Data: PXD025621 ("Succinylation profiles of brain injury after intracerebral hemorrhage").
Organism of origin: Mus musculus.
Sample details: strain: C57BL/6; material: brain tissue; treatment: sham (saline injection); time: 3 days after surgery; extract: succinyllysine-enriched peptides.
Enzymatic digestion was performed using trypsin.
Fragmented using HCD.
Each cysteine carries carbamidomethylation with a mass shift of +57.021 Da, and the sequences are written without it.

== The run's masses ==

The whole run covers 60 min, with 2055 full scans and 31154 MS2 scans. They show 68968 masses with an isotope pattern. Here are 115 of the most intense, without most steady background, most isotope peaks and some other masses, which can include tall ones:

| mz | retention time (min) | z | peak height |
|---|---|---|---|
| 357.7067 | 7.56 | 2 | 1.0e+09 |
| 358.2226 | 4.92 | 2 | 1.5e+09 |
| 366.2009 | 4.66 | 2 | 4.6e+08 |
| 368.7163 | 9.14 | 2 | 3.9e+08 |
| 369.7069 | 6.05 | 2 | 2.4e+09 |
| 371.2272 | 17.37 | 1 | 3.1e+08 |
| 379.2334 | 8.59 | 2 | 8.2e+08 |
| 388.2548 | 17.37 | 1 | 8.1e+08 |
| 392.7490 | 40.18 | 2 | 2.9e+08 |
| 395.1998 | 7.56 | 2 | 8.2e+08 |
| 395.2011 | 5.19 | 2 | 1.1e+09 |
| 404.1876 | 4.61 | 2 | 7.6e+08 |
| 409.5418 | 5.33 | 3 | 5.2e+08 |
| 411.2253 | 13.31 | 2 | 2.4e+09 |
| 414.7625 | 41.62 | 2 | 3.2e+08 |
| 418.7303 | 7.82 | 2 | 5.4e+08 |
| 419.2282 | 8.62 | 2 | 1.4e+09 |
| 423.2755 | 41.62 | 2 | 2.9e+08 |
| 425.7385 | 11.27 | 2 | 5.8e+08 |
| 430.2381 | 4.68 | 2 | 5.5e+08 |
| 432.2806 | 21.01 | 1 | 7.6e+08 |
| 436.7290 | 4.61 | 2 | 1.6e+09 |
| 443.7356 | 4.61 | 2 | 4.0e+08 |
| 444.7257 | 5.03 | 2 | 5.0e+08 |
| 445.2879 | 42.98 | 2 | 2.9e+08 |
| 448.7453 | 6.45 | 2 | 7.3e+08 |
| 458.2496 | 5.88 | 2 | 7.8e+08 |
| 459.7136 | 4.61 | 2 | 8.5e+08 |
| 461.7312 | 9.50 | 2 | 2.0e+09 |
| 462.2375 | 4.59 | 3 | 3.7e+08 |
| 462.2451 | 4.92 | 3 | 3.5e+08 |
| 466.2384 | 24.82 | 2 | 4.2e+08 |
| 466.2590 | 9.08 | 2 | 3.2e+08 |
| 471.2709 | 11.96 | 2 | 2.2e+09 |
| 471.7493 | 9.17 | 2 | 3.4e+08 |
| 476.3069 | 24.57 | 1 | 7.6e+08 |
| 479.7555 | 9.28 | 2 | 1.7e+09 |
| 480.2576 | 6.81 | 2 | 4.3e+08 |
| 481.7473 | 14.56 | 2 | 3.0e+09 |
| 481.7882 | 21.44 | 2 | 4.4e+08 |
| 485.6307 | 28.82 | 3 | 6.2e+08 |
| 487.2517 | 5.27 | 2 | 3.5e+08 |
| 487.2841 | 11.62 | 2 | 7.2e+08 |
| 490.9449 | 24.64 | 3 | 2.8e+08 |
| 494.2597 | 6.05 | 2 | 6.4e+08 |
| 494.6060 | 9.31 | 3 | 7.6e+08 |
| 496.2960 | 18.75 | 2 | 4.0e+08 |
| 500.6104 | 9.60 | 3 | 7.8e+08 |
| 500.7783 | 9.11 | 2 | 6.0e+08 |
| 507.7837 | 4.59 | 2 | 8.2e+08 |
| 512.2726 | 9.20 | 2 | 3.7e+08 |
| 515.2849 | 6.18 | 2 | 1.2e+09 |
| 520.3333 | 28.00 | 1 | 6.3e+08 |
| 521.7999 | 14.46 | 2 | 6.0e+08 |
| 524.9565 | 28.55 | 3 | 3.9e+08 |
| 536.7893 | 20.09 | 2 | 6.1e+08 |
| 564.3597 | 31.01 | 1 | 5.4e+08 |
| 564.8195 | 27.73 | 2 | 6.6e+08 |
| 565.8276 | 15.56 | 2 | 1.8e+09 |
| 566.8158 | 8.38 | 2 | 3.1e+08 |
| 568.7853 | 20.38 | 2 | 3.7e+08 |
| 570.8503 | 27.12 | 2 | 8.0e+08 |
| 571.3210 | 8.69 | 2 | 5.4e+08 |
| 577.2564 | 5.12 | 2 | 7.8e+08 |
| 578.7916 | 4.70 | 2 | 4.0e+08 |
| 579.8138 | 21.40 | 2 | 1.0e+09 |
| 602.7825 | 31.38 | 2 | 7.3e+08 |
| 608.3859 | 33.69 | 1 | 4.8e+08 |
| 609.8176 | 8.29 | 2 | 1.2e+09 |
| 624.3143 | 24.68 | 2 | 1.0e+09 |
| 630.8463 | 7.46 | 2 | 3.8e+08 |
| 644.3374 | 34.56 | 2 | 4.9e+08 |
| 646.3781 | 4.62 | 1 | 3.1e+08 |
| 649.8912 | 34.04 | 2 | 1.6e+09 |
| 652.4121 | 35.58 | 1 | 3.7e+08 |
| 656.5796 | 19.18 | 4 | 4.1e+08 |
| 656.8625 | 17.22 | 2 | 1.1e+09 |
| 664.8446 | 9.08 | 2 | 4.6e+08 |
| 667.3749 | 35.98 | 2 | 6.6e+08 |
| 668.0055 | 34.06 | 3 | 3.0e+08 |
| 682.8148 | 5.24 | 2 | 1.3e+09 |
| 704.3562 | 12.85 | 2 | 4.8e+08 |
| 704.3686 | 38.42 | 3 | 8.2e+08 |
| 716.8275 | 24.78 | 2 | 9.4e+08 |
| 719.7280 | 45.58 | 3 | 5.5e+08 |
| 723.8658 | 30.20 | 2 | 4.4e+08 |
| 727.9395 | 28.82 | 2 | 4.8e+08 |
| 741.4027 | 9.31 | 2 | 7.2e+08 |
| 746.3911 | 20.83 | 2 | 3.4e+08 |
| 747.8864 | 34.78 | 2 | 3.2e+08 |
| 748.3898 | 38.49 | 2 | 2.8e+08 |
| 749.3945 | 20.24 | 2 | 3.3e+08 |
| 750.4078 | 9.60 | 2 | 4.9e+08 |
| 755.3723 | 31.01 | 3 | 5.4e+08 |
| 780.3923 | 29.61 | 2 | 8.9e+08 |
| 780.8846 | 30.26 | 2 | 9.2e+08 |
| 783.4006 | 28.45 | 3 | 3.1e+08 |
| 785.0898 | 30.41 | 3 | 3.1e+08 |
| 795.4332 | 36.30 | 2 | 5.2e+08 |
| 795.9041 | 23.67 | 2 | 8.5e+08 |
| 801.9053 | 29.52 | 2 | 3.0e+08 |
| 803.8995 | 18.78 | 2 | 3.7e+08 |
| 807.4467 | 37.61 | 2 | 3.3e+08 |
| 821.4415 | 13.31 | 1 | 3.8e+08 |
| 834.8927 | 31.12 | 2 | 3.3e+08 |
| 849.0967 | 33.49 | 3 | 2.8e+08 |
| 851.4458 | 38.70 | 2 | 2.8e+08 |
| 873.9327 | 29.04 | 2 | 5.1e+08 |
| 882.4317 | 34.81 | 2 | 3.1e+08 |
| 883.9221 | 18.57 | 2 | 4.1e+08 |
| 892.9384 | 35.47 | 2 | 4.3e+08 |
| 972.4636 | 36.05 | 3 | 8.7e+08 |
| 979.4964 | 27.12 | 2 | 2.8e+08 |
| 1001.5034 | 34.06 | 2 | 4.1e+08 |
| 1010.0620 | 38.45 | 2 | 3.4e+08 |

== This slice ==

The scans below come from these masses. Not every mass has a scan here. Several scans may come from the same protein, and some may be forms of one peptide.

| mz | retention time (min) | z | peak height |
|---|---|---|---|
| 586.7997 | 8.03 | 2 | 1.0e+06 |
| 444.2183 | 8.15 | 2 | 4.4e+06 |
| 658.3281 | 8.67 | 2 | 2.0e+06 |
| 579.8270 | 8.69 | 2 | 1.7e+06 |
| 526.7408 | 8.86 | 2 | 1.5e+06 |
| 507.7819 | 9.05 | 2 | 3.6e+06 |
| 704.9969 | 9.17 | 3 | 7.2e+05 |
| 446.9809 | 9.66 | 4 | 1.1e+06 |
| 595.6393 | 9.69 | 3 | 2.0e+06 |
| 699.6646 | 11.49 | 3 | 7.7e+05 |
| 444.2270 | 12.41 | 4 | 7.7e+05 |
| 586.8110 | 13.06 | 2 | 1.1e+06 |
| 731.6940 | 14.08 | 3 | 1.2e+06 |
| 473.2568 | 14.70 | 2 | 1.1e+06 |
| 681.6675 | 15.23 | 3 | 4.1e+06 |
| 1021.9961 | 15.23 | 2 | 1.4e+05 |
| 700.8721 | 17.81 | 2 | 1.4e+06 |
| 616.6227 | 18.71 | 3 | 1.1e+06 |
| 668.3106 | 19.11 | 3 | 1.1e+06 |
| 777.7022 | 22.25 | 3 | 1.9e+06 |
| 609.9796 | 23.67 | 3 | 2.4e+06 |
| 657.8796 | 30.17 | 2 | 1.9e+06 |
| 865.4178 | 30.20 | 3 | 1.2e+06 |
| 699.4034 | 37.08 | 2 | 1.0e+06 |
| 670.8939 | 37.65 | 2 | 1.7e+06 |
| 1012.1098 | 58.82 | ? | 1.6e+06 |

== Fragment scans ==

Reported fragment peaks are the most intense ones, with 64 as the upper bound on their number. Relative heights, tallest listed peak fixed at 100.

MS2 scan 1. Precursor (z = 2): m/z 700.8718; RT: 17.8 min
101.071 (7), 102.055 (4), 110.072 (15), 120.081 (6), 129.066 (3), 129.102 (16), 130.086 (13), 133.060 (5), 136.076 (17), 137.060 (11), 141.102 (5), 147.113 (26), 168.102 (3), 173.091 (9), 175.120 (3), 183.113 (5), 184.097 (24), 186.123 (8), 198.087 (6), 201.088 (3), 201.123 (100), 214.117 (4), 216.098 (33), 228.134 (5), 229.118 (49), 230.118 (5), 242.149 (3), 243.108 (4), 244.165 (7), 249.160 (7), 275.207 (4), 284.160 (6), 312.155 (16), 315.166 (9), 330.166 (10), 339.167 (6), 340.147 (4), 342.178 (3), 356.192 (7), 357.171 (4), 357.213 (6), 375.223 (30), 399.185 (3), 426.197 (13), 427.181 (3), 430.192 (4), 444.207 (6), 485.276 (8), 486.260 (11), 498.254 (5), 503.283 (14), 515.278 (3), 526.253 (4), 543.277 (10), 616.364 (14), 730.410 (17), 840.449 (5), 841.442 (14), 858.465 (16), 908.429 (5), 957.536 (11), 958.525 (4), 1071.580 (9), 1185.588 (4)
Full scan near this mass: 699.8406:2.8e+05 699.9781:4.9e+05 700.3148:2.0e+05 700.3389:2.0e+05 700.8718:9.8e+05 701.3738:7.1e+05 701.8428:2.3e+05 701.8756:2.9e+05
What each peak is:
147.11  y1
375.22  y2
503.28  y3
616.36  y4
730.41  y5
858.47  y6
957.54  y7
1071.58  y8
229.12  b2
330.17  b3
444.21  b4
543.28  b5
129.10  y1-H2O
130.09  y1-NH3
357.21  y2-H2O
486.26  y3-NH3
841.44  y6-NH3
312.16  b3-H2O
426.20  b4-H2O
427.18  b4-NH3
526.25  b5-NH3
201.12  a2
515.28  a5
186.12  NV-CO internal
198.09  TN-H2O internal
214.12  NV internal
216.10  TN internal
228.13  VQ internal
242.15  LQ internal
243.11  QN internal
315.17  TNV internal
342.18  NVQ internal
356.19  QNL internal
101.07  imm(Q)
Possible identities:
* DLTNVQNLQK(succ)K | 0.99
Protein: Spectrin alpha chain, non-erythrocytic 1 (Sptan1, P16546)

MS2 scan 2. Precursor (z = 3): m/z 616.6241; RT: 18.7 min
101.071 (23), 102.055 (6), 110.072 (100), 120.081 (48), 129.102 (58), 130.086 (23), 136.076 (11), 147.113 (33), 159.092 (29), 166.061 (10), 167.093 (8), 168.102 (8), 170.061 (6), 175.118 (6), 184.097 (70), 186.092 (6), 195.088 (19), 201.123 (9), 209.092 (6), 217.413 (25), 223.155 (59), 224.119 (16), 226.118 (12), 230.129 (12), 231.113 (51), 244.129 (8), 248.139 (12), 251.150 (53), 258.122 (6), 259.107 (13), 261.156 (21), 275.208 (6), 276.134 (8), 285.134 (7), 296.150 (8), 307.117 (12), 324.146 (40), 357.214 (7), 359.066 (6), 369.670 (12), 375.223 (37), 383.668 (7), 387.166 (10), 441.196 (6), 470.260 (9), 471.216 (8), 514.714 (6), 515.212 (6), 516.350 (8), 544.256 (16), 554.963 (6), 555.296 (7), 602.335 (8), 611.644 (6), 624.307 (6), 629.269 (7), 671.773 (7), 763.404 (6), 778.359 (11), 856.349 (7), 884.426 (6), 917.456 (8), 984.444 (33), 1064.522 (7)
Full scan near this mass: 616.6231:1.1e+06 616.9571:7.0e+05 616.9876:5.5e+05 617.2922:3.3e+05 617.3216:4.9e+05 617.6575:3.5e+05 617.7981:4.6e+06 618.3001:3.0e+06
What each peak is:
147.11  y1
375.22  y2
917.46  y7
1064.52  y8
276.13  b2
129.10  y1-H2O
130.09  y1-NH3
357.21  y2-H2O
778.36  y13-NH3++
258.12  b2-H2O
259.11  b2-NH3
387.17  b3-NH3
629.27  b6-H2O
383.67  b7-H2O++
514.71  b9-H2O++
515.21  b9-NH3++
671.77  b12-H2O++
101.07  a1
248.14  a2
102.06  imm(E)
110.07  imm(H)
120.08  imm(F)
Possible identities:
* QFQDAGHFDAENIK(succ)K | 0.90
Protein: Spectrin alpha chain, non-erythrocytic 1 (Sptan1, P16546)

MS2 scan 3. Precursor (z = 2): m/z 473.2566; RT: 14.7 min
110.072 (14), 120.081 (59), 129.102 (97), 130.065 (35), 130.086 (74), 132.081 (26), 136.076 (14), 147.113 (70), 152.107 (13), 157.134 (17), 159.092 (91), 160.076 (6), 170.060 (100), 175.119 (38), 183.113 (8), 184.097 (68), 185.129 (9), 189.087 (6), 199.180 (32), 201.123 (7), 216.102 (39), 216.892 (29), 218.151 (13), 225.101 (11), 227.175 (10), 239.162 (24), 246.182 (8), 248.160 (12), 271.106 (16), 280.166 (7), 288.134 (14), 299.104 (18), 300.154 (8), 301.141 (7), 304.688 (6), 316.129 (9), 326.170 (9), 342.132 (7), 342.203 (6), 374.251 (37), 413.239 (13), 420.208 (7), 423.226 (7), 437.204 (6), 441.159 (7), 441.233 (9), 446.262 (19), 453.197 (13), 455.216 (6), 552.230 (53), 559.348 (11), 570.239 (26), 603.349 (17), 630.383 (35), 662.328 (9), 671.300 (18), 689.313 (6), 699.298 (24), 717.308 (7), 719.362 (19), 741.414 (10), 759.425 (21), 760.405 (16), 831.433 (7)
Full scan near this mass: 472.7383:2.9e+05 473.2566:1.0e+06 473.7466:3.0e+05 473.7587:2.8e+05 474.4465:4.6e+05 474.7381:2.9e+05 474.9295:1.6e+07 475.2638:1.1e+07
What each peak is:
147.11  y1
218.15  y2
446.26  y3
559.35  y4
630.38  y5
759.43  y6
316.13  b2
129.10  y1-H2O
130.09  y1-NH3
201.12  y2-NH3
741.41  y6-H2O
288.13  a2
413.24  ALK(succ) internal
159.09  imm(W)
Possible identities:
* WEALK(succ)AK | 0.99
Protein: Spectrin alpha chain, non-erythrocytic 1 (Sptan1, P16546)

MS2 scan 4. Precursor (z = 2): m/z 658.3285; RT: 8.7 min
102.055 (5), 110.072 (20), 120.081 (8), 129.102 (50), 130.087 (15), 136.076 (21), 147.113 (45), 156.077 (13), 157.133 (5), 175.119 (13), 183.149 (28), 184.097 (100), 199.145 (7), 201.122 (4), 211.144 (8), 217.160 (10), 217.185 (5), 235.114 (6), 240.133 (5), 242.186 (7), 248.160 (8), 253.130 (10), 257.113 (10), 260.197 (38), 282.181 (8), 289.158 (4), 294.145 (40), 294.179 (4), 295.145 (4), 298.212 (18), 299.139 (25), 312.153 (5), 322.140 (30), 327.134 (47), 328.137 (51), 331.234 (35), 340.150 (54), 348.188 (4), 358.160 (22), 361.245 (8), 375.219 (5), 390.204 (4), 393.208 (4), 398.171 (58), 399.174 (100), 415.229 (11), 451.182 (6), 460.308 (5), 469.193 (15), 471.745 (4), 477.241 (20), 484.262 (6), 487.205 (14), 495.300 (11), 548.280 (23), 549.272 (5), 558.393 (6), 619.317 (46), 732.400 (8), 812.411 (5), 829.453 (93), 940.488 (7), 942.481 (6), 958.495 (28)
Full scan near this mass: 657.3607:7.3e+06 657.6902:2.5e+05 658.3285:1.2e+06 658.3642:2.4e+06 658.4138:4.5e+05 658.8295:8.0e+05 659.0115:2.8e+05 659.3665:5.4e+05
What each peak is:
175.12  y1
477.24  y4
548.28  y5
619.32  y6
732.40  y7
829.45  y8
415.23  y8++
958.50  y9
358.16  b2
487.21  b3
940.49  y9-H2O
340.15  b2-H2O
469.19  b3-H2O
102.06  a1
282.18  PIA internal
Possible identities:
* EK(succ)EPIAASTNR | 0.99
Protein: Spectrin alpha chain, non-erythrocytic 1 (Sptan1, P16546)

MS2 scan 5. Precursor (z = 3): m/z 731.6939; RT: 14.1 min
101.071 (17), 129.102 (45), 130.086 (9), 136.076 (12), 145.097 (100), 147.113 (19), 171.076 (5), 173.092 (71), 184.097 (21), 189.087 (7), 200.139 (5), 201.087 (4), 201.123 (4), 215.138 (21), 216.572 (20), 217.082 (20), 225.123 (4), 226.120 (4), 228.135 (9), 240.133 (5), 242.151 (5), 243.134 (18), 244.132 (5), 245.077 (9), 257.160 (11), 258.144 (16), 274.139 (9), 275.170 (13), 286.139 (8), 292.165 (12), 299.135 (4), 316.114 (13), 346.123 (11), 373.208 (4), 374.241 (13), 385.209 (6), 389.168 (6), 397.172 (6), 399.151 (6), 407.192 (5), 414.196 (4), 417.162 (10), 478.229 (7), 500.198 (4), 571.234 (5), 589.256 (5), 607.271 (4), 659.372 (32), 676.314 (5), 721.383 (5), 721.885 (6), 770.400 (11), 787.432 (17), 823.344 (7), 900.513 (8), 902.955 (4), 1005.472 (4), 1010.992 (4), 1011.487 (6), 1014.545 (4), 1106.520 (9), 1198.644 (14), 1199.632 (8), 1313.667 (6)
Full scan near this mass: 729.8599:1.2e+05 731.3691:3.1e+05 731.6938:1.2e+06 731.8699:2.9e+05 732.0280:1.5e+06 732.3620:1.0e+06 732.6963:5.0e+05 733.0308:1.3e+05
What each peak is:
147.11  y1
275.17  y2
374.24  y3
659.37  y5
787.43  y6
900.51  y7
1014.55  y8
1198.64  y10
1313.67  y11
721.38  y12++
902.96  y15++
1010.99  y17++
173.09  b2
274.14  b3
389.17  b4
129.10  y1-H2O
130.09  y1-NH3
257.16  y2-H2O
258.14  y2-NH3
770.40  y6-NH3
500.20  b5-H2O
571.23  b6-H2O
145.10  a2
189.09  TD-CO internal
200.14  NL-CO internal
201.09  EA internal
217.08  TD internal
228.14  NL internal
242.15  LQ internal
245.08  DE internal
286.14  GK(succ) internal
292.17  YK internal
299.14  PSN internal
316.11  DEA internal
346.12  TDE internal
385.21  GK(succ)V internal
407.19  YKD internal
414.20  QGK(succ) internal
417.16  ATDE internal
478.23  AYKD internal
101.07  imm(Q)
136.08  imm(Y)
721.89  y12++ iso1
1011.49  y17++ iso1
Possible identities:
* TATDEAYKDPSNLQGK(succ)VQK | 0.99
Protein: Spectrin alpha chain, non-erythrocytic 1 (Sptan1, P16546)

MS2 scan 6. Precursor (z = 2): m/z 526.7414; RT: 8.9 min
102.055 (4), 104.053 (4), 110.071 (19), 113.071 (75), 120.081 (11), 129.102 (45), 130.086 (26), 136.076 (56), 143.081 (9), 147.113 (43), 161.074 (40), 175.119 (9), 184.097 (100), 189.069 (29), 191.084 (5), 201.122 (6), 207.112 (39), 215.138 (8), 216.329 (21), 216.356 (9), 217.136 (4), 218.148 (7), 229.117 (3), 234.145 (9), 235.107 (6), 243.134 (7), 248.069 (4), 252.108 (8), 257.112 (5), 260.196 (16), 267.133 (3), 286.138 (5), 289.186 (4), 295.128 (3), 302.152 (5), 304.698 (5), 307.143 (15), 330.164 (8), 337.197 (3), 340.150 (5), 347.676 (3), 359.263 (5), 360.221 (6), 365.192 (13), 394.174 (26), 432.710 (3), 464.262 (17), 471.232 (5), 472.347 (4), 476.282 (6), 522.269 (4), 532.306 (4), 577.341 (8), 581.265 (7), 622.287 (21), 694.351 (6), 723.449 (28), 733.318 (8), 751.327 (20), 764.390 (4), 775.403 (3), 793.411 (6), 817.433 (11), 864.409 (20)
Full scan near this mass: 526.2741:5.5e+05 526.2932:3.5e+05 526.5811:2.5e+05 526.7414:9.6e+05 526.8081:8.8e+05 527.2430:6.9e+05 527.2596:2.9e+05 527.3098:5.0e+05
What each peak is:
147.11  y1
307.14  y2
394.17  y3
622.29  y4
751.33  y5
864.41  y6
432.71  y6++
189.07  b2
302.15  b3
129.10  y1-H2O
130.09  y1-NH3
733.32  y5-H2O
161.07  a2
102.06  imm(E)
104.05  imm(M)
Possible identities:
* GMLEK(succ)SCK | 0.99
Protein: Spectrin alpha chain, non-erythrocytic 1 (Sptan1, P16546)

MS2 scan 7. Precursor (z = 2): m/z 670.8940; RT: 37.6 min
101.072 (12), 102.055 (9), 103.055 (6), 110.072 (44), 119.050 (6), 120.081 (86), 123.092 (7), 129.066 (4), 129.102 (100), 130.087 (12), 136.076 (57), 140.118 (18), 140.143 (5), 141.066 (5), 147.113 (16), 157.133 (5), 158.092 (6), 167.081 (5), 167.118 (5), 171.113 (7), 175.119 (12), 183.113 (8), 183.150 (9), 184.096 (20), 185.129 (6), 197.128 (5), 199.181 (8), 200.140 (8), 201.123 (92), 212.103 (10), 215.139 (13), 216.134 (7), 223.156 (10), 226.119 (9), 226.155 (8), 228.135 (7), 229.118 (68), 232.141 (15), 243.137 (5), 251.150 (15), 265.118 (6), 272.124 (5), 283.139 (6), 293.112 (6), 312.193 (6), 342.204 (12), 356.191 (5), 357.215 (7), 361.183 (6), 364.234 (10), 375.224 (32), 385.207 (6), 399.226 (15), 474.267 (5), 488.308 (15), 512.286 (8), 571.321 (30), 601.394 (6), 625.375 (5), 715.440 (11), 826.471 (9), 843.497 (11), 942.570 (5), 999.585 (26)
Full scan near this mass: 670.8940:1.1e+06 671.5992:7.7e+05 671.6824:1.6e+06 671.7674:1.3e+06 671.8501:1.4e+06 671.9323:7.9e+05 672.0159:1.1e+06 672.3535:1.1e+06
What each peak is:
147.11  y1
375.22  y2
488.31  y3
601.39  y4
715.44  y5
843.50  y6
942.57  y7
999.59  y8
229.12  b2
342.20  b3
399.23  b4
129.10  y1-H2O
130.09  y1-NH3
357.22  y2-H2O
826.47  y6-NH3
201.12  a2
101.07  imm(Q)
Possible identities:
* DLIGVQNLLK(succ)K | 0.99
Protein: Spectrin alpha chain, non-erythrocytic 1 (Sptan1, P16546)

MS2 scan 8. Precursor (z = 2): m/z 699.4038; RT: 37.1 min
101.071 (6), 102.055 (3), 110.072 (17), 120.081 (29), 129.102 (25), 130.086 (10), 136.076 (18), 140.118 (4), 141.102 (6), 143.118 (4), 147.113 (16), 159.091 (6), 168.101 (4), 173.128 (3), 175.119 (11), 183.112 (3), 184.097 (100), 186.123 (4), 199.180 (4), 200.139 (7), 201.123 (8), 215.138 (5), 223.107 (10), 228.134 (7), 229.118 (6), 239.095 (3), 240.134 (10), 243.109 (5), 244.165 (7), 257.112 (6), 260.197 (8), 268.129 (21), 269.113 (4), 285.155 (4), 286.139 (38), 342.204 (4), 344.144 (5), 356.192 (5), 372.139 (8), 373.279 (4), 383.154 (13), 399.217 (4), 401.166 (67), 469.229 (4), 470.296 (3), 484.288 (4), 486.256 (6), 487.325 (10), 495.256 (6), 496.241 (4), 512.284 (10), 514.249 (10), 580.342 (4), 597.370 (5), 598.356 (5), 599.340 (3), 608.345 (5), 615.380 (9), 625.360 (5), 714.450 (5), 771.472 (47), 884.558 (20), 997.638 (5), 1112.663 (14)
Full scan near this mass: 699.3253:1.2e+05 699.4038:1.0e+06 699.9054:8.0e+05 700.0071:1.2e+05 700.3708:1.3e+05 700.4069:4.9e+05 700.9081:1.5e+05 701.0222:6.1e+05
What each peak is:
147.11  y1
260.20  y2
373.28  y3
487.33  y4
615.38  y5
714.45  y6
771.47  y7
884.56  y8
997.64  y9
1112.66  y10
286.14  b2
401.17  b3
514.25  b4
129.10  y1-H2O
130.09  y1-NH3
470.30  y4-NH3
598.36  y5-NH3
268.13  b2-H2O
269.11  b2-NH3
383.15  b3-H2O
496.24  b4-H2O
486.26  a4
200.14  VQ-CO internal
201.12  DL-CO internal
228.13  VQ internal
229.12  DL internal
243.11  QN internal
285.16  GVQ internal
342.20  DLI internal
344.14  K(succ)D internal
356.19  QNL internal
101.07  imm(Q)
Possible identities:
* GK(succ)DLIGVQNLLK | 0.99
Protein: Spectrin alpha chain, non-erythrocytic 1 (Sptan1, P16546)

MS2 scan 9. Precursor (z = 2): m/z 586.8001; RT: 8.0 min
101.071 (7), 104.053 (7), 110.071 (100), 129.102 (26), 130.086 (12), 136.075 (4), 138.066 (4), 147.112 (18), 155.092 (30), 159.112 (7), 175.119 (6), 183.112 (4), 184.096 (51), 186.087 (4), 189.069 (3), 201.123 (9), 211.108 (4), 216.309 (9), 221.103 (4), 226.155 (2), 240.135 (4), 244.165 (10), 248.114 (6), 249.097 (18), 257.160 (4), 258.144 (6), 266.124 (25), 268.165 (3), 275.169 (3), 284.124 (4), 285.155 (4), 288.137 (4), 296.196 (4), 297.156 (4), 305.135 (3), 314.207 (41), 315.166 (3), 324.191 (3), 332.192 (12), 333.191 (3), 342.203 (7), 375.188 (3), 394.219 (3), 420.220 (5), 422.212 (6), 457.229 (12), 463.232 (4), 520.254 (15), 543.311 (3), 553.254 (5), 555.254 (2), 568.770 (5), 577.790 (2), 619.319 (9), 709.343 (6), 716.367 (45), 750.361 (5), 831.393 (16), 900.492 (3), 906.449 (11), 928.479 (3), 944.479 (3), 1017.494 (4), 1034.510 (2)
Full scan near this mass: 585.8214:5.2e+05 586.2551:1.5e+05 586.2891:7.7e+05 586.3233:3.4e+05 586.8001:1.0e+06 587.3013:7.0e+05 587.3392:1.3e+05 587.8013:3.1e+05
What each peak is:
175.12  y1
333.19  y3
420.22  y4
619.32  y6
716.37  y7
831.39  y8
944.48  y9
342.20  b2
457.23  b3
324.19  b2-H2O
201.12  a1
314.21  a2
577.79  precursor-H2O++
284.12  DPA internal
297.16  PAQ internal
101.07  imm(Q)
Possible identities:
* K(succ)LDPAQSASR | 0.99
Protein: Spectrin alpha chain, non-erythrocytic 1 (Sptan1, P16546)

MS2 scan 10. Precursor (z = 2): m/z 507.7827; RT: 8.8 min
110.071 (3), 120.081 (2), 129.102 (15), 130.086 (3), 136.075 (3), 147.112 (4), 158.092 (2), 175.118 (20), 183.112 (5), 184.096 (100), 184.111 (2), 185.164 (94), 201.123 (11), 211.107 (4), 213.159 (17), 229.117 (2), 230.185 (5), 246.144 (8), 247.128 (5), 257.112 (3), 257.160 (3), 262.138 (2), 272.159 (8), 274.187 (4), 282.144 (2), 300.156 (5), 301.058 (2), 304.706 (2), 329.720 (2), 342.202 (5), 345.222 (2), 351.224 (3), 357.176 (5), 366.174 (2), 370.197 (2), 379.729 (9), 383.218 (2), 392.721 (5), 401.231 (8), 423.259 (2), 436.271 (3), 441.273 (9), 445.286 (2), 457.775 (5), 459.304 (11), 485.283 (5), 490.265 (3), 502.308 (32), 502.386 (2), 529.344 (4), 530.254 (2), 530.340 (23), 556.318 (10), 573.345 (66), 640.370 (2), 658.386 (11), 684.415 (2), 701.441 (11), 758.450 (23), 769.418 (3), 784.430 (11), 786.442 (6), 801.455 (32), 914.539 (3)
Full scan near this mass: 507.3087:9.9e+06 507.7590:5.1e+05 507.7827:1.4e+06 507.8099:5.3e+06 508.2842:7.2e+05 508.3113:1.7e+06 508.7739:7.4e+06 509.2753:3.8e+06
What each peak is:
175.12  y1
345.22  y3
529.34  y5
658.39  y6
786.44  y7
357.18  b2
158.09  y1-NH3
640.37  y6-H2O
201.12  a1
Possible identities:
* K(succ)QEALVAR | 0.60
* K(succ)QEALAVR | 0.30
These differ by one swap of neighbours.
Protein: Spectrin alpha chain, non-erythrocytic 1 (Sptan1, P16546), if the peptide is right

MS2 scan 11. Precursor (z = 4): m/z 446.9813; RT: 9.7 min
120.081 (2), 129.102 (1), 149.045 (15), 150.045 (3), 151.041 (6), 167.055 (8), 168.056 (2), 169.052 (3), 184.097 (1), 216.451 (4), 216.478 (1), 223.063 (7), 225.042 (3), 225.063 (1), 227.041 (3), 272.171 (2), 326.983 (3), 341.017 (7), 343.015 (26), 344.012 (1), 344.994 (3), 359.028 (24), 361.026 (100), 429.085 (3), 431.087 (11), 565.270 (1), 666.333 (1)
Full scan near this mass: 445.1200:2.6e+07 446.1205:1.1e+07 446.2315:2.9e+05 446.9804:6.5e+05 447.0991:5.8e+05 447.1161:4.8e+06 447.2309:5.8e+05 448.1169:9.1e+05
What each peak is:
272.17  y2
666.33  y6
565.27  b4
Possible identities:
* K(succ)HQALQAEIAGHEPR | 0.60
Protein: Spectrin alpha chain, non-erythrocytic 1 (Sptan1, P16546), if the peptide is right

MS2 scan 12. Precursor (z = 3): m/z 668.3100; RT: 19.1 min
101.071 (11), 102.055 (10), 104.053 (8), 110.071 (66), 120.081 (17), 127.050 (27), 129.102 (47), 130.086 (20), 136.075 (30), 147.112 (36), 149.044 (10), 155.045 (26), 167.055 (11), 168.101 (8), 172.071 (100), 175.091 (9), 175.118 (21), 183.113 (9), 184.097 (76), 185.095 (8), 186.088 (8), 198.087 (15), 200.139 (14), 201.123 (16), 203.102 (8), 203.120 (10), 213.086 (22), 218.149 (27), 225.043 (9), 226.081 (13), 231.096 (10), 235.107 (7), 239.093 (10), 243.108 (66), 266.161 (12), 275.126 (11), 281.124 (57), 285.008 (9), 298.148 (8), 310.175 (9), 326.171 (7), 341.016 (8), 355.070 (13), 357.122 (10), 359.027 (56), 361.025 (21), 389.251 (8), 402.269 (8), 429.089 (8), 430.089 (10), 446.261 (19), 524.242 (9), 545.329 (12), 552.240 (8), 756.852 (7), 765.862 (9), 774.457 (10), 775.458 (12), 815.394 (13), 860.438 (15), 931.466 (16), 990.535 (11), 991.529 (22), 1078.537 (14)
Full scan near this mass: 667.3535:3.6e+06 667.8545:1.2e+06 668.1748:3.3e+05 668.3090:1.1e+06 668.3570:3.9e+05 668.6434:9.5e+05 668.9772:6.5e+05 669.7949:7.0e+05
What each peak is:
147.11  y1
218.15  y2
446.26  y3
545.33  y4
860.44  y7
931.47  y8
1078.54  y9
765.86  y13++
815.39  y14++
172.07  b2
243.11  b3
129.10  y1-H2O
130.09  y1-NH3
200.14  y2-H2O
201.12  y2-NH3
756.85  y13-H2O++
155.05  b2-NH3
226.08  b3-NH3
357.12  b4-NH3
186.09  NA internal
102.06  imm(E)
104.05  imm(M)
110.07  imm(H)
120.08  imm(F)
Possible identities:
* GNAMVEEGHFAAEDVK(succ)AK | 0.99
Protein: Spectrin alpha chain, non-erythrocytic 1 (Sptan1, P16546)

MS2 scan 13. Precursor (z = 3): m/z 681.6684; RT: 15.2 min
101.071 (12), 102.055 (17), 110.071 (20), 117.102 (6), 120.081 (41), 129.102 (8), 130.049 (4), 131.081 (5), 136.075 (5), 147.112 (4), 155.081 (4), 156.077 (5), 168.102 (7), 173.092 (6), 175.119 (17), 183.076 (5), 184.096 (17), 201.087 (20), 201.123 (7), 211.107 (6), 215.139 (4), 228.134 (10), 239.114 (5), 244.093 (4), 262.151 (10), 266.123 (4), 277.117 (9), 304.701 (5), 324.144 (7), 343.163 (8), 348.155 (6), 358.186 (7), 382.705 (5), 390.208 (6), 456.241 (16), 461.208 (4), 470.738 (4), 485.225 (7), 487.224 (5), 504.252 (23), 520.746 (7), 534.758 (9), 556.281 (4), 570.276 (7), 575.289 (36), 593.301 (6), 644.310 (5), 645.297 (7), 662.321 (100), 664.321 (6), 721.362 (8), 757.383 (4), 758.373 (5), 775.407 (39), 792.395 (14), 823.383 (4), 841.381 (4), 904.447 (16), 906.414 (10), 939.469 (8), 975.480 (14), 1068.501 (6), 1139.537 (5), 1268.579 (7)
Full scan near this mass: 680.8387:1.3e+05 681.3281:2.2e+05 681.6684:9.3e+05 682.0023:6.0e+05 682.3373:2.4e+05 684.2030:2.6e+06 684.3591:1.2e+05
What each peak is:
175.12  y1
262.15  y2
390.21  y3
504.25  y4
575.29  y5
662.32  y6
775.41  y7
904.45  y8
975.48  y9
228.13  b2
456.24  b3
593.30  b4
721.36  b5
792.40  b6
939.47  b7
1068.50  b8
534.76  b8++
1139.54  b9
570.28  b9++
1268.58  b10
487.22  y4-NH3
644.31  y6-H2O
645.30  y6-NH3
758.37  y7-NH3
211.11  b2-NH3
173.09  EA-CO internal
183.08  EA-H2O internal
201.09  EA internal
201.12  LS internal
266.12  HQ internal
277.12  FE internal
348.16  AFE internal
101.07  imm(Q)
102.06  imm(E)
110.07  imm(H)
120.08  imm(F)
Possible identities:
* VQK(succ)HQAFEAELSANQSR | 0.99
Protein: Spectrin alpha chain, non-erythrocytic 1 (Sptan1, P16546)

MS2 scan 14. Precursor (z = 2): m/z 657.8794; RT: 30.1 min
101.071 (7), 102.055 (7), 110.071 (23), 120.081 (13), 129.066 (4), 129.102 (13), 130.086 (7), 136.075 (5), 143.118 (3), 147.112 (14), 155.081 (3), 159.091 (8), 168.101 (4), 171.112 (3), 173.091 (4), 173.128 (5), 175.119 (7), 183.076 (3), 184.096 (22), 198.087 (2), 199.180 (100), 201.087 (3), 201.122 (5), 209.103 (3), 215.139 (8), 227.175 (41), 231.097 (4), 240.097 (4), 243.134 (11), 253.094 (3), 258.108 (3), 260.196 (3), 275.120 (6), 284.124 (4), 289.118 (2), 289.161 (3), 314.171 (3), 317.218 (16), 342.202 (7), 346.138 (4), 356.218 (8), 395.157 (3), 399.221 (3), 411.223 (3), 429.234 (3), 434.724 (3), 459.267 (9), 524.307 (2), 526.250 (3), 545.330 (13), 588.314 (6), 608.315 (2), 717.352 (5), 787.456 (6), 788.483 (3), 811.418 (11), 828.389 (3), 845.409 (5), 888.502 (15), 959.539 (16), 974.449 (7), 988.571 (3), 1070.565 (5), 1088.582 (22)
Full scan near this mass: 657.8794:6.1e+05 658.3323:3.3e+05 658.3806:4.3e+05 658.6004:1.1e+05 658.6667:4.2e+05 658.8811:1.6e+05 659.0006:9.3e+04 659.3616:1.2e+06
What each peak is:
147.11  y1
260.20  y2
317.22  y3
545.33  y4
787.46  y6
888.50  y7
959.54  y8
1088.58  y9
227.18  b2
356.22  b3
129.10  y1-H2O
130.09  y1-NH3
1070.57  y9-H2O
199.18  a2
143.12  GI-CO internal
155.08  AT-H2O internal
171.11  GI internal
173.09  AT internal
183.08  EA-H2O internal
201.09  EA internal
215.14  LE-CO internal
231.10  TE internal
243.13  LE internal
314.17  LEA internal
342.20  LK(succ) internal
399.22  LK(succ)G internal
102.06  imm(E)
Possible identities:
* LLEATELK(succ)GIK | 0.99
Protein: Spectrin alpha chain, non-erythrocytic 1 (Sptan1, P16546)

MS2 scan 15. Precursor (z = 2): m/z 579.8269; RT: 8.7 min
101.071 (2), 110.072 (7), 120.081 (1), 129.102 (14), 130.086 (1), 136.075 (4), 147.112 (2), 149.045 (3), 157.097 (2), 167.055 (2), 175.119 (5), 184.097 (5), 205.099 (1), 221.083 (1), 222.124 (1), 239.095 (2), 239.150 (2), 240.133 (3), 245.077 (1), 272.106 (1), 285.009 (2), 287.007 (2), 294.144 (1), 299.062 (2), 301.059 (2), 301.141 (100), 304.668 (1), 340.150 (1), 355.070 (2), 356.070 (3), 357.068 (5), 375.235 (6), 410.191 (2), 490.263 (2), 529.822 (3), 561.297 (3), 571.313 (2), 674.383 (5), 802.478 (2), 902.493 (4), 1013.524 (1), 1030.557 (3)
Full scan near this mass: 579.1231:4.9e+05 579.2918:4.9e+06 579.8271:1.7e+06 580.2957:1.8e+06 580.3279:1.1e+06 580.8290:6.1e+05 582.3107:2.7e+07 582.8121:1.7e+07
What each peak is:
175.12  y1
375.24  y3
490.26  y4
561.30  y5
674.38  y6
902.49  y7
1030.56  y8
1013.52  y8-NH3
239.15  b2-H2O
240.13  b2-NH3
571.31  precursor-NH3++
101.07  imm(Q)
Possible identities:
* KQK(succ)LADSLR | 0.99
Protein: Spectrin alpha chain, non-erythrocytic 1 (Sptan1, P16546)

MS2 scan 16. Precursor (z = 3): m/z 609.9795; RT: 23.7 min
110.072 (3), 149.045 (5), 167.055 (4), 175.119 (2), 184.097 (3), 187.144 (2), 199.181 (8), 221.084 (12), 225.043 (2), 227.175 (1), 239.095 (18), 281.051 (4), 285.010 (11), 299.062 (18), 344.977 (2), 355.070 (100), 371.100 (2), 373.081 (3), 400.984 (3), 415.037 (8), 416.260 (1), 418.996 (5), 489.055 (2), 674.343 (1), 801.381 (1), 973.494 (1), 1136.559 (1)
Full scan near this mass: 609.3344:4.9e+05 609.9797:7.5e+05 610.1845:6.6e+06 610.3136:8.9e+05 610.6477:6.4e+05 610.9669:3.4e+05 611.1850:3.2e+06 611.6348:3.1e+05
What each peak is:
175.12  y1
416.26  y4
674.34  y6
973.49  y8
1136.56  y9
801.38  y13++
227.18  b2
199.18  a2
110.07  imm(H)
Possible identities:
* LIDVNHYAK(succ)EEVAAR | 0.90
Protein: Spectrin alpha chain, non-erythrocytic 1 (Sptan1, P16546)

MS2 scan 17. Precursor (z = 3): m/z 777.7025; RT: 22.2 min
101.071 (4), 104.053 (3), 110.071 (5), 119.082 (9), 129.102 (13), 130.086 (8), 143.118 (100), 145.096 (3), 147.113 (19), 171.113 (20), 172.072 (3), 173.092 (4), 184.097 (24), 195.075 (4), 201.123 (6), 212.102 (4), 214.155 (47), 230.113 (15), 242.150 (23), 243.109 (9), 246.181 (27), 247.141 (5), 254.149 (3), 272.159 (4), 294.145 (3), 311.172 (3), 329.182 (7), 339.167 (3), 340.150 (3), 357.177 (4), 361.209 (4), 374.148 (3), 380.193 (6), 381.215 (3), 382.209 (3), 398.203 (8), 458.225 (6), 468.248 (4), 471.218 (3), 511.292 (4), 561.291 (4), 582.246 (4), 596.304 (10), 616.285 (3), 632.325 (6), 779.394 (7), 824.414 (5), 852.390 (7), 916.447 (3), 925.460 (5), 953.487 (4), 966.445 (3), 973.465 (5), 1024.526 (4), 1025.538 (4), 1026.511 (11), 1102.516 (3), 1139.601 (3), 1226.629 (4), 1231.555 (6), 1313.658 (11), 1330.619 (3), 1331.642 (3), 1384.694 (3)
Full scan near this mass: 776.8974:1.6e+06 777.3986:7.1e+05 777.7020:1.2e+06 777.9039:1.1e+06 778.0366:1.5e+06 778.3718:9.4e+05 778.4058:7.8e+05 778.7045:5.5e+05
What each peak is:
147.11  y1
246.18  y2
361.21  y3
561.29  y5
632.33  y6
779.39  y7
916.45  y8
973.47  y9
1102.52  y10
1231.56  y11
616.29  y11++
1330.62  y12
852.39  y16++
966.45  y17++
171.11  b2
272.16  b3
129.10  y1-H2O
130.09  y1-NH3
254.15  b3-H2O
382.21  b4-H2O
143.12  a2
172.07  GN internal
201.12  VT internal
212.10  TQ-H2O internal
230.11  TQ internal
243.11  GNA internal
311.17  VTQ-H2O internal
329.18  VTQ internal
357.18  QK(succ) internal
374.15  GNAM internal
458.23  TQK(succ) internal
471.22  K(succ)GNA internal
101.07  imm(Q)
104.05  imm(M)
110.07  imm(H)
Possible identities:
* AVTQK(succ)GNAMVEEGHFAAEDVK | 0.99
Protein: Spectrin alpha chain, non-erythrocytic 1 (Sptan1, P16546)

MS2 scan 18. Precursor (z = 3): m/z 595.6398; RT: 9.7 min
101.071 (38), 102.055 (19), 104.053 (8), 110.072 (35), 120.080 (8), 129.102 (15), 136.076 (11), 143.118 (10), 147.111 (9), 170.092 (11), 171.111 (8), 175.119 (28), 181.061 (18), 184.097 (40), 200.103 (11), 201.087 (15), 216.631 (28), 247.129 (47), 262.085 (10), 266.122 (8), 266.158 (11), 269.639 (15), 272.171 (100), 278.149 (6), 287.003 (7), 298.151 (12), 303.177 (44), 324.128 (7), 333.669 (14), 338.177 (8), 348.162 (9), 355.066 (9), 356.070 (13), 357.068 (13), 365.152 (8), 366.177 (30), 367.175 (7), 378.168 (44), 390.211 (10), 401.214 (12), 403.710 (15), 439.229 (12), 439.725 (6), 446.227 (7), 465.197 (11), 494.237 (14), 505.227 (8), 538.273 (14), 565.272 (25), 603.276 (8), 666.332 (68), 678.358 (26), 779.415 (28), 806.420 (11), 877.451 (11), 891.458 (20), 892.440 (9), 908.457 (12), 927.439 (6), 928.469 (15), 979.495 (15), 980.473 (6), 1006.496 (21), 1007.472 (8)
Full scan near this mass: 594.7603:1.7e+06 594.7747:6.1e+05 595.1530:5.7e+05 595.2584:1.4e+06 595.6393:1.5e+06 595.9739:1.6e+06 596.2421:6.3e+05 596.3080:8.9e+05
What each peak is:
175.12  y1
272.17  y2
401.21  y3
538.27  y4
269.64  y4++
298.15  y5++
666.33  y6
333.67  y6++
779.42  y7
390.21  y7++
908.46  y8
979.50  y9
366.18  b2
494.24  b3
565.27  b4
678.36  b5
806.42  b6
403.71  b6++
877.45  b7
439.23  b7++
1006.50  b8
348.16  b2-H2O
200.10  QA internal
201.09  AE internal
324.13  GHE internal
101.07  imm(Q)
102.06  imm(E)
110.07  imm(H)
Possible identities:
* K(succ)HQALQAEIAGHEPR | 0.99
Protein: Spectrin alpha chain, non-erythrocytic 1 (Sptan1, P16546)

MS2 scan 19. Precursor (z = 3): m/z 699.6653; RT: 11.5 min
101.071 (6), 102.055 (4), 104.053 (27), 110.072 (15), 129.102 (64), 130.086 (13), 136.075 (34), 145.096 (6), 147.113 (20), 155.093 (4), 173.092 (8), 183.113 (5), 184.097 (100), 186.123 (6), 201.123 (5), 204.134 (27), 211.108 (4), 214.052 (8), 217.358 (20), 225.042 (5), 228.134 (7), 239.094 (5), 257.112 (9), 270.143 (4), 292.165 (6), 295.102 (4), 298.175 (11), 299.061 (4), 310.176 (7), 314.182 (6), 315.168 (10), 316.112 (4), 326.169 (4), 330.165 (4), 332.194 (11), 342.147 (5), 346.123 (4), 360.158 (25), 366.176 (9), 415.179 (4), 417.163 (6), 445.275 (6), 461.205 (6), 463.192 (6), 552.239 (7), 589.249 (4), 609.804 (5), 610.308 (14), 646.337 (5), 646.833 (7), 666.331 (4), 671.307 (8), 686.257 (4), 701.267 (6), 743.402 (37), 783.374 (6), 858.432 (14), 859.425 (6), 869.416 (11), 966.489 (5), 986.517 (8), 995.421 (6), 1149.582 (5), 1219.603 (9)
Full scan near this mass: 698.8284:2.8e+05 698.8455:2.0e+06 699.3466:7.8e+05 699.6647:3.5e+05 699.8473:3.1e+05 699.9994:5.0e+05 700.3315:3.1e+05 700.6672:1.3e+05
What each peak is:
147.11  y1
204.13  y2
332.19  y3
445.28  y4
743.40  y7
858.43  y8
986.52  y9
1149.58  y10
783.37  y14++
869.42  y16++
360.16  b2
461.21  b3
129.10  y1-H2O
130.09  y1-NH3
186.12  y2-H2O
314.18  y3-H2O
315.17  y3-NH3
666.33  y12-H2O++
342.15  b2-H2O
316.11  DEA internal
346.12  TDE internal
417.16  ATDE internal
101.07  imm(Q)
102.06  imm(E)
104.05  imm(M)
136.08  imm(Y)
Possible identities:
* MK(succ)TATDEAYKDPSNLQGK | 0.99
Protein: Spectrin alpha chain, non-erythrocytic 1 (Sptan1, P16546)

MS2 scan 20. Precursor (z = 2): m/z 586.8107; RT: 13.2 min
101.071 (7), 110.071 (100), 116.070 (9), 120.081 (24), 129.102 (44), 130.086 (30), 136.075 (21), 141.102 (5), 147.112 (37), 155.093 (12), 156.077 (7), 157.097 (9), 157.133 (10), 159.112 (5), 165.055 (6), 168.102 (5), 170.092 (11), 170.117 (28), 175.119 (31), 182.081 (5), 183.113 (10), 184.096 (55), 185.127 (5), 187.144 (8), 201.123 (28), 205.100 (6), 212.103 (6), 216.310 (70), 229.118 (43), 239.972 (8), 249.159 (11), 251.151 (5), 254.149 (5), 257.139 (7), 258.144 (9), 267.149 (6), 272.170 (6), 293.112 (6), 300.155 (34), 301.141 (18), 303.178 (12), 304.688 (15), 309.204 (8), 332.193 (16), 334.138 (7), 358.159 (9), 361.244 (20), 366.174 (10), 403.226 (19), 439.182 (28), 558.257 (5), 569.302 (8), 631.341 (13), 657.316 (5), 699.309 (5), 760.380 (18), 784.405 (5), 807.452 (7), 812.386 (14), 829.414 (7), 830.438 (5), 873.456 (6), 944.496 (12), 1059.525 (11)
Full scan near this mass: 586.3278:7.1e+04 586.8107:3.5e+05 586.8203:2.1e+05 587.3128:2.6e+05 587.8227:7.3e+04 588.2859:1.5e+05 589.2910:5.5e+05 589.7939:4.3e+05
What each peak is:
147.11  y1
332.19  y3
403.23  y4
631.34  y5
760.38  y6
873.46  y7
944.50  y8
1059.53  y9
229.12  b2
300.16  b3
129.10  y1-H2O
130.09  y1-NH3
258.14  y2-NH3
201.12  a2
101.07  imm(Q)
Possible identities:
* IDALEK(succ)AGQK | 0.99
Protein: Spectrin alpha chain, non-erythrocytic 1 (Sptan1, P16546)

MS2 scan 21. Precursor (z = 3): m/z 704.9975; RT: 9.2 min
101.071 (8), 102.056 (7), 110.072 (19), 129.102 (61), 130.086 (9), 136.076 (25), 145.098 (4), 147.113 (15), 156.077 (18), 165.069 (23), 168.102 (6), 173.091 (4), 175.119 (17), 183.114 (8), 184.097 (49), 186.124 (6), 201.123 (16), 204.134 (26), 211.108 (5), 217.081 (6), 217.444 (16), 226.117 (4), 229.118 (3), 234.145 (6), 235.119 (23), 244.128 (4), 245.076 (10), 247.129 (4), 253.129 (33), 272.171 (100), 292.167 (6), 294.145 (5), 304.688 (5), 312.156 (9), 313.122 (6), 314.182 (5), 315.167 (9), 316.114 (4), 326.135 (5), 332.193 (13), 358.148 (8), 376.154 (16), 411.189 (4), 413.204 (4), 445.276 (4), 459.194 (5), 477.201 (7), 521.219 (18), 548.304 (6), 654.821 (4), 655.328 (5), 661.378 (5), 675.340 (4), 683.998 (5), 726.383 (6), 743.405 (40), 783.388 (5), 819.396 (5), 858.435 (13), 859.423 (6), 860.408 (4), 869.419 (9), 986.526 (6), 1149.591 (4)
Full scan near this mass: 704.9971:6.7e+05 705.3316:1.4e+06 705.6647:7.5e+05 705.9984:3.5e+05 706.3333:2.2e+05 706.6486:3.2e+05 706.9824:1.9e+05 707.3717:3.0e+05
Relative to scan 19, the neutral mass is about 16.00 Da heavier. The peaks in common include scan 19's y2, y3, y4, y7, y8, y9, y10 and y16++. Moved by the same mass: that scan's b2 to 376.15, b3 to 477.20.
What each peak is:
147.11  y1
204.13  y2
332.19  y3
445.28  y4
743.41  y7
858.44  y8
986.53  y9
1149.59  y10
675.34  y12++
869.42  y16++
376.15  b2
477.20  b3
129.10  y1-H2O
130.09  y1-NH3
186.12  y2-H2O
314.18  y3-H2O
315.17  y3-NH3
726.38  y7-NH3
860.41  y16-H2O++
312.16  b2-CH4SO
358.15  b2-H2O
413.20  b3-CH4SO
459.19  b3-H2O
316.11  DEA internal
101.07  imm(Q)
102.06  imm(E)
136.08  imm(Y)
Possible identities:
* M(ox)K(succ)TATDEAYKDPSNLQGK | 0.99
Protein: Spectrin alpha chain, non-erythrocytic 1 (Sptan1, P16546)

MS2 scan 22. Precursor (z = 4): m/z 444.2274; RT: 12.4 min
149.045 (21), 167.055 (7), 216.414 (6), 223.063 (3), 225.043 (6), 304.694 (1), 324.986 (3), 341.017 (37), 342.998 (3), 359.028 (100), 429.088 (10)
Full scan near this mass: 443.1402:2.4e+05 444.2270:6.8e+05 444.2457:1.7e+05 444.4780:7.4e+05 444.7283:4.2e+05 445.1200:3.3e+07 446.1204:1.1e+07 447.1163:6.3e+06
What each peak is: no assignments
Possible identities:
* K(succ)HALLEADVAAHQDR | 0.60
Protein: Spectrin alpha chain, non-erythrocytic 1 (Sptan1, P16546), if the peptide is right

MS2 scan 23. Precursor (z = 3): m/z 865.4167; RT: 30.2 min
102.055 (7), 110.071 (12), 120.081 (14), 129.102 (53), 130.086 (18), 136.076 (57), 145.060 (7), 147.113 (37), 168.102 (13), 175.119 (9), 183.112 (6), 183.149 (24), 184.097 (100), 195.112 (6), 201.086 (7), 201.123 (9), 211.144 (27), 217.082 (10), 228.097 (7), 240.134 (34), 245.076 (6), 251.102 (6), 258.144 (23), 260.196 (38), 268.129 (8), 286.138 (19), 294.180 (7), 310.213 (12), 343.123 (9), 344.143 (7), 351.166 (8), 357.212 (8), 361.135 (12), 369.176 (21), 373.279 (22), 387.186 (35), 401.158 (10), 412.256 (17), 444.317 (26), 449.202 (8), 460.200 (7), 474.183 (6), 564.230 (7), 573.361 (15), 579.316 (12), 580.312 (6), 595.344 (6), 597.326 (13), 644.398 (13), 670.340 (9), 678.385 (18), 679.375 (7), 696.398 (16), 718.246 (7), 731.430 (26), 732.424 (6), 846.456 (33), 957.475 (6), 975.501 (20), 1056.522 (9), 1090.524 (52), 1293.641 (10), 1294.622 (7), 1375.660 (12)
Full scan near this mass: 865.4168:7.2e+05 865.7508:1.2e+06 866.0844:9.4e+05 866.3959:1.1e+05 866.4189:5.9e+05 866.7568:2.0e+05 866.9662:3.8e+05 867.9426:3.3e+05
What each peak is:
147.11  y1
260.20  y2
373.28  y3
444.32  y4
573.36  y5
644.40  y6
731.43  y7
846.46  y8
975.50  y9
1090.52  y10
1375.66  y12
258.14  b2
387.19  b3
597.33  b5
696.40  b6
1056.52  b10
129.10  y1-H2O
130.09  y1-NH3
357.21  y7-H2O++
240.13  b2-H2O
369.18  b3-H2O
579.32  b5-H2O
678.39  b6-H2O
102.06  a1
145.06  GS internal
183.15  PI-CO internal
201.09  AE internal
211.14  PI internal
217.08  TD internal
245.08  DE internal
286.14  GK(succ) internal
310.21  PIV internal
344.14  K(succ)D internal
361.14  GSTD internal
449.20  YGK(succ) internal
564.23  DYGK(succ) internal
136.08  imm(Y)
Possible identities:
* EKEPIVGSTDYGK(succ)DEDSAEALLK | 0.99
Protein: Spectrin alpha chain, non-erythrocytic 1 (Sptan1, P16546)

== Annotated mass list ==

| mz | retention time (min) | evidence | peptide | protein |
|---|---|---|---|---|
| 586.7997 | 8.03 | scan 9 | K(succ)LDPAQSASR | Sptan1 |
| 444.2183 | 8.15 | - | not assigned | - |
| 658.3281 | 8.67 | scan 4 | EK(succ)EPIAASTNR | Sptan1 |
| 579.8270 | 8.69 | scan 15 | KQK(succ)LADSLR | Sptan1 |
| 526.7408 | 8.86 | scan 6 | GMLEK(succ)SCK | Sptan1 |
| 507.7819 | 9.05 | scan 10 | K(succ)QEALVAR (uncertain) | Sptan1, if the peptide is right |
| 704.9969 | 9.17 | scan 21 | M(ox)K(succ)TATDEAYKDPSNLQGK | Sptan1 |
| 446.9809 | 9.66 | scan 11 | K(succ)HQALQAEIAGHEPR (uncertain) | Sptan1, if the peptide is right |
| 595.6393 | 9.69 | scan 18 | K(succ)HQALQAEIAGHEPR | Sptan1 |
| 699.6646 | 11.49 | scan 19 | MK(succ)TATDEAYKDPSNLQGK | Sptan1 |
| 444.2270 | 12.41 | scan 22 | K(succ)HALLEADVAAHQDR (uncertain) | Sptan1, if the peptide is right |
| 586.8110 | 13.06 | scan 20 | IDALEK(succ)AGQK | Sptan1 |
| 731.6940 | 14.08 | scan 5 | TATDEAYKDPSNLQGK(succ)VQK | Sptan1 |
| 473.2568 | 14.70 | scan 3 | WEALK(succ)AK | Sptan1 |
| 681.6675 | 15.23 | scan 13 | VQK(succ)HQAFEAELSANQSR | Sptan1 |
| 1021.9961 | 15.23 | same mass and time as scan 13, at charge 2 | VQK(succ)HQAFEAELSANQSR | Sptan1 |
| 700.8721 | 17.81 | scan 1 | DLTNVQNLQK(succ)K | Sptan1 |
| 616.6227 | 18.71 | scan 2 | QFQDAGHFDAENIK(succ)K | Sptan1 |
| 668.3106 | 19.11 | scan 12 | GNAMVEEGHFAAEDVK(succ)AK | Sptan1 |
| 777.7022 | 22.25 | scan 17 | AVTQK(succ)GNAMVEEGHFAAEDVK | Sptan1 |
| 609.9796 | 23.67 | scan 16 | LIDVNHYAK(succ)EEVAAR | Sptan1 |
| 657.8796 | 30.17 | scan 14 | LLEATELK(succ)GIK | Sptan1 |
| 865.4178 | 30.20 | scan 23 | EKEPIVGSTDYGK(succ)DEDSAEALLK | Sptan1 |
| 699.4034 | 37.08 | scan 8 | GK(succ)DLIGVQNLLK | Sptan1 |
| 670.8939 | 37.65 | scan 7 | DLIGVQNLLK(succ)K | Sptan1 |
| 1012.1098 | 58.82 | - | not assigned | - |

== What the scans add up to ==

- Scans 1, 2, 3, 4, 5, 6, 7, 8, 9, 12, 13, 14, 15, 16, 17, 18, 19, 20, 21 and 23: 19 peptides of Spectrin alpha chain, non-erythrocytic 1 (Sptan1, P16546). These scans cover residues 593-652, 663-673, 709-719, 743-757, 777-785, 802-839, 842-864, 872-878, 908-930, 1023-1032 and 1085-1092 of its 2472 residues. Scans 10, 11 and 22 may belong here too.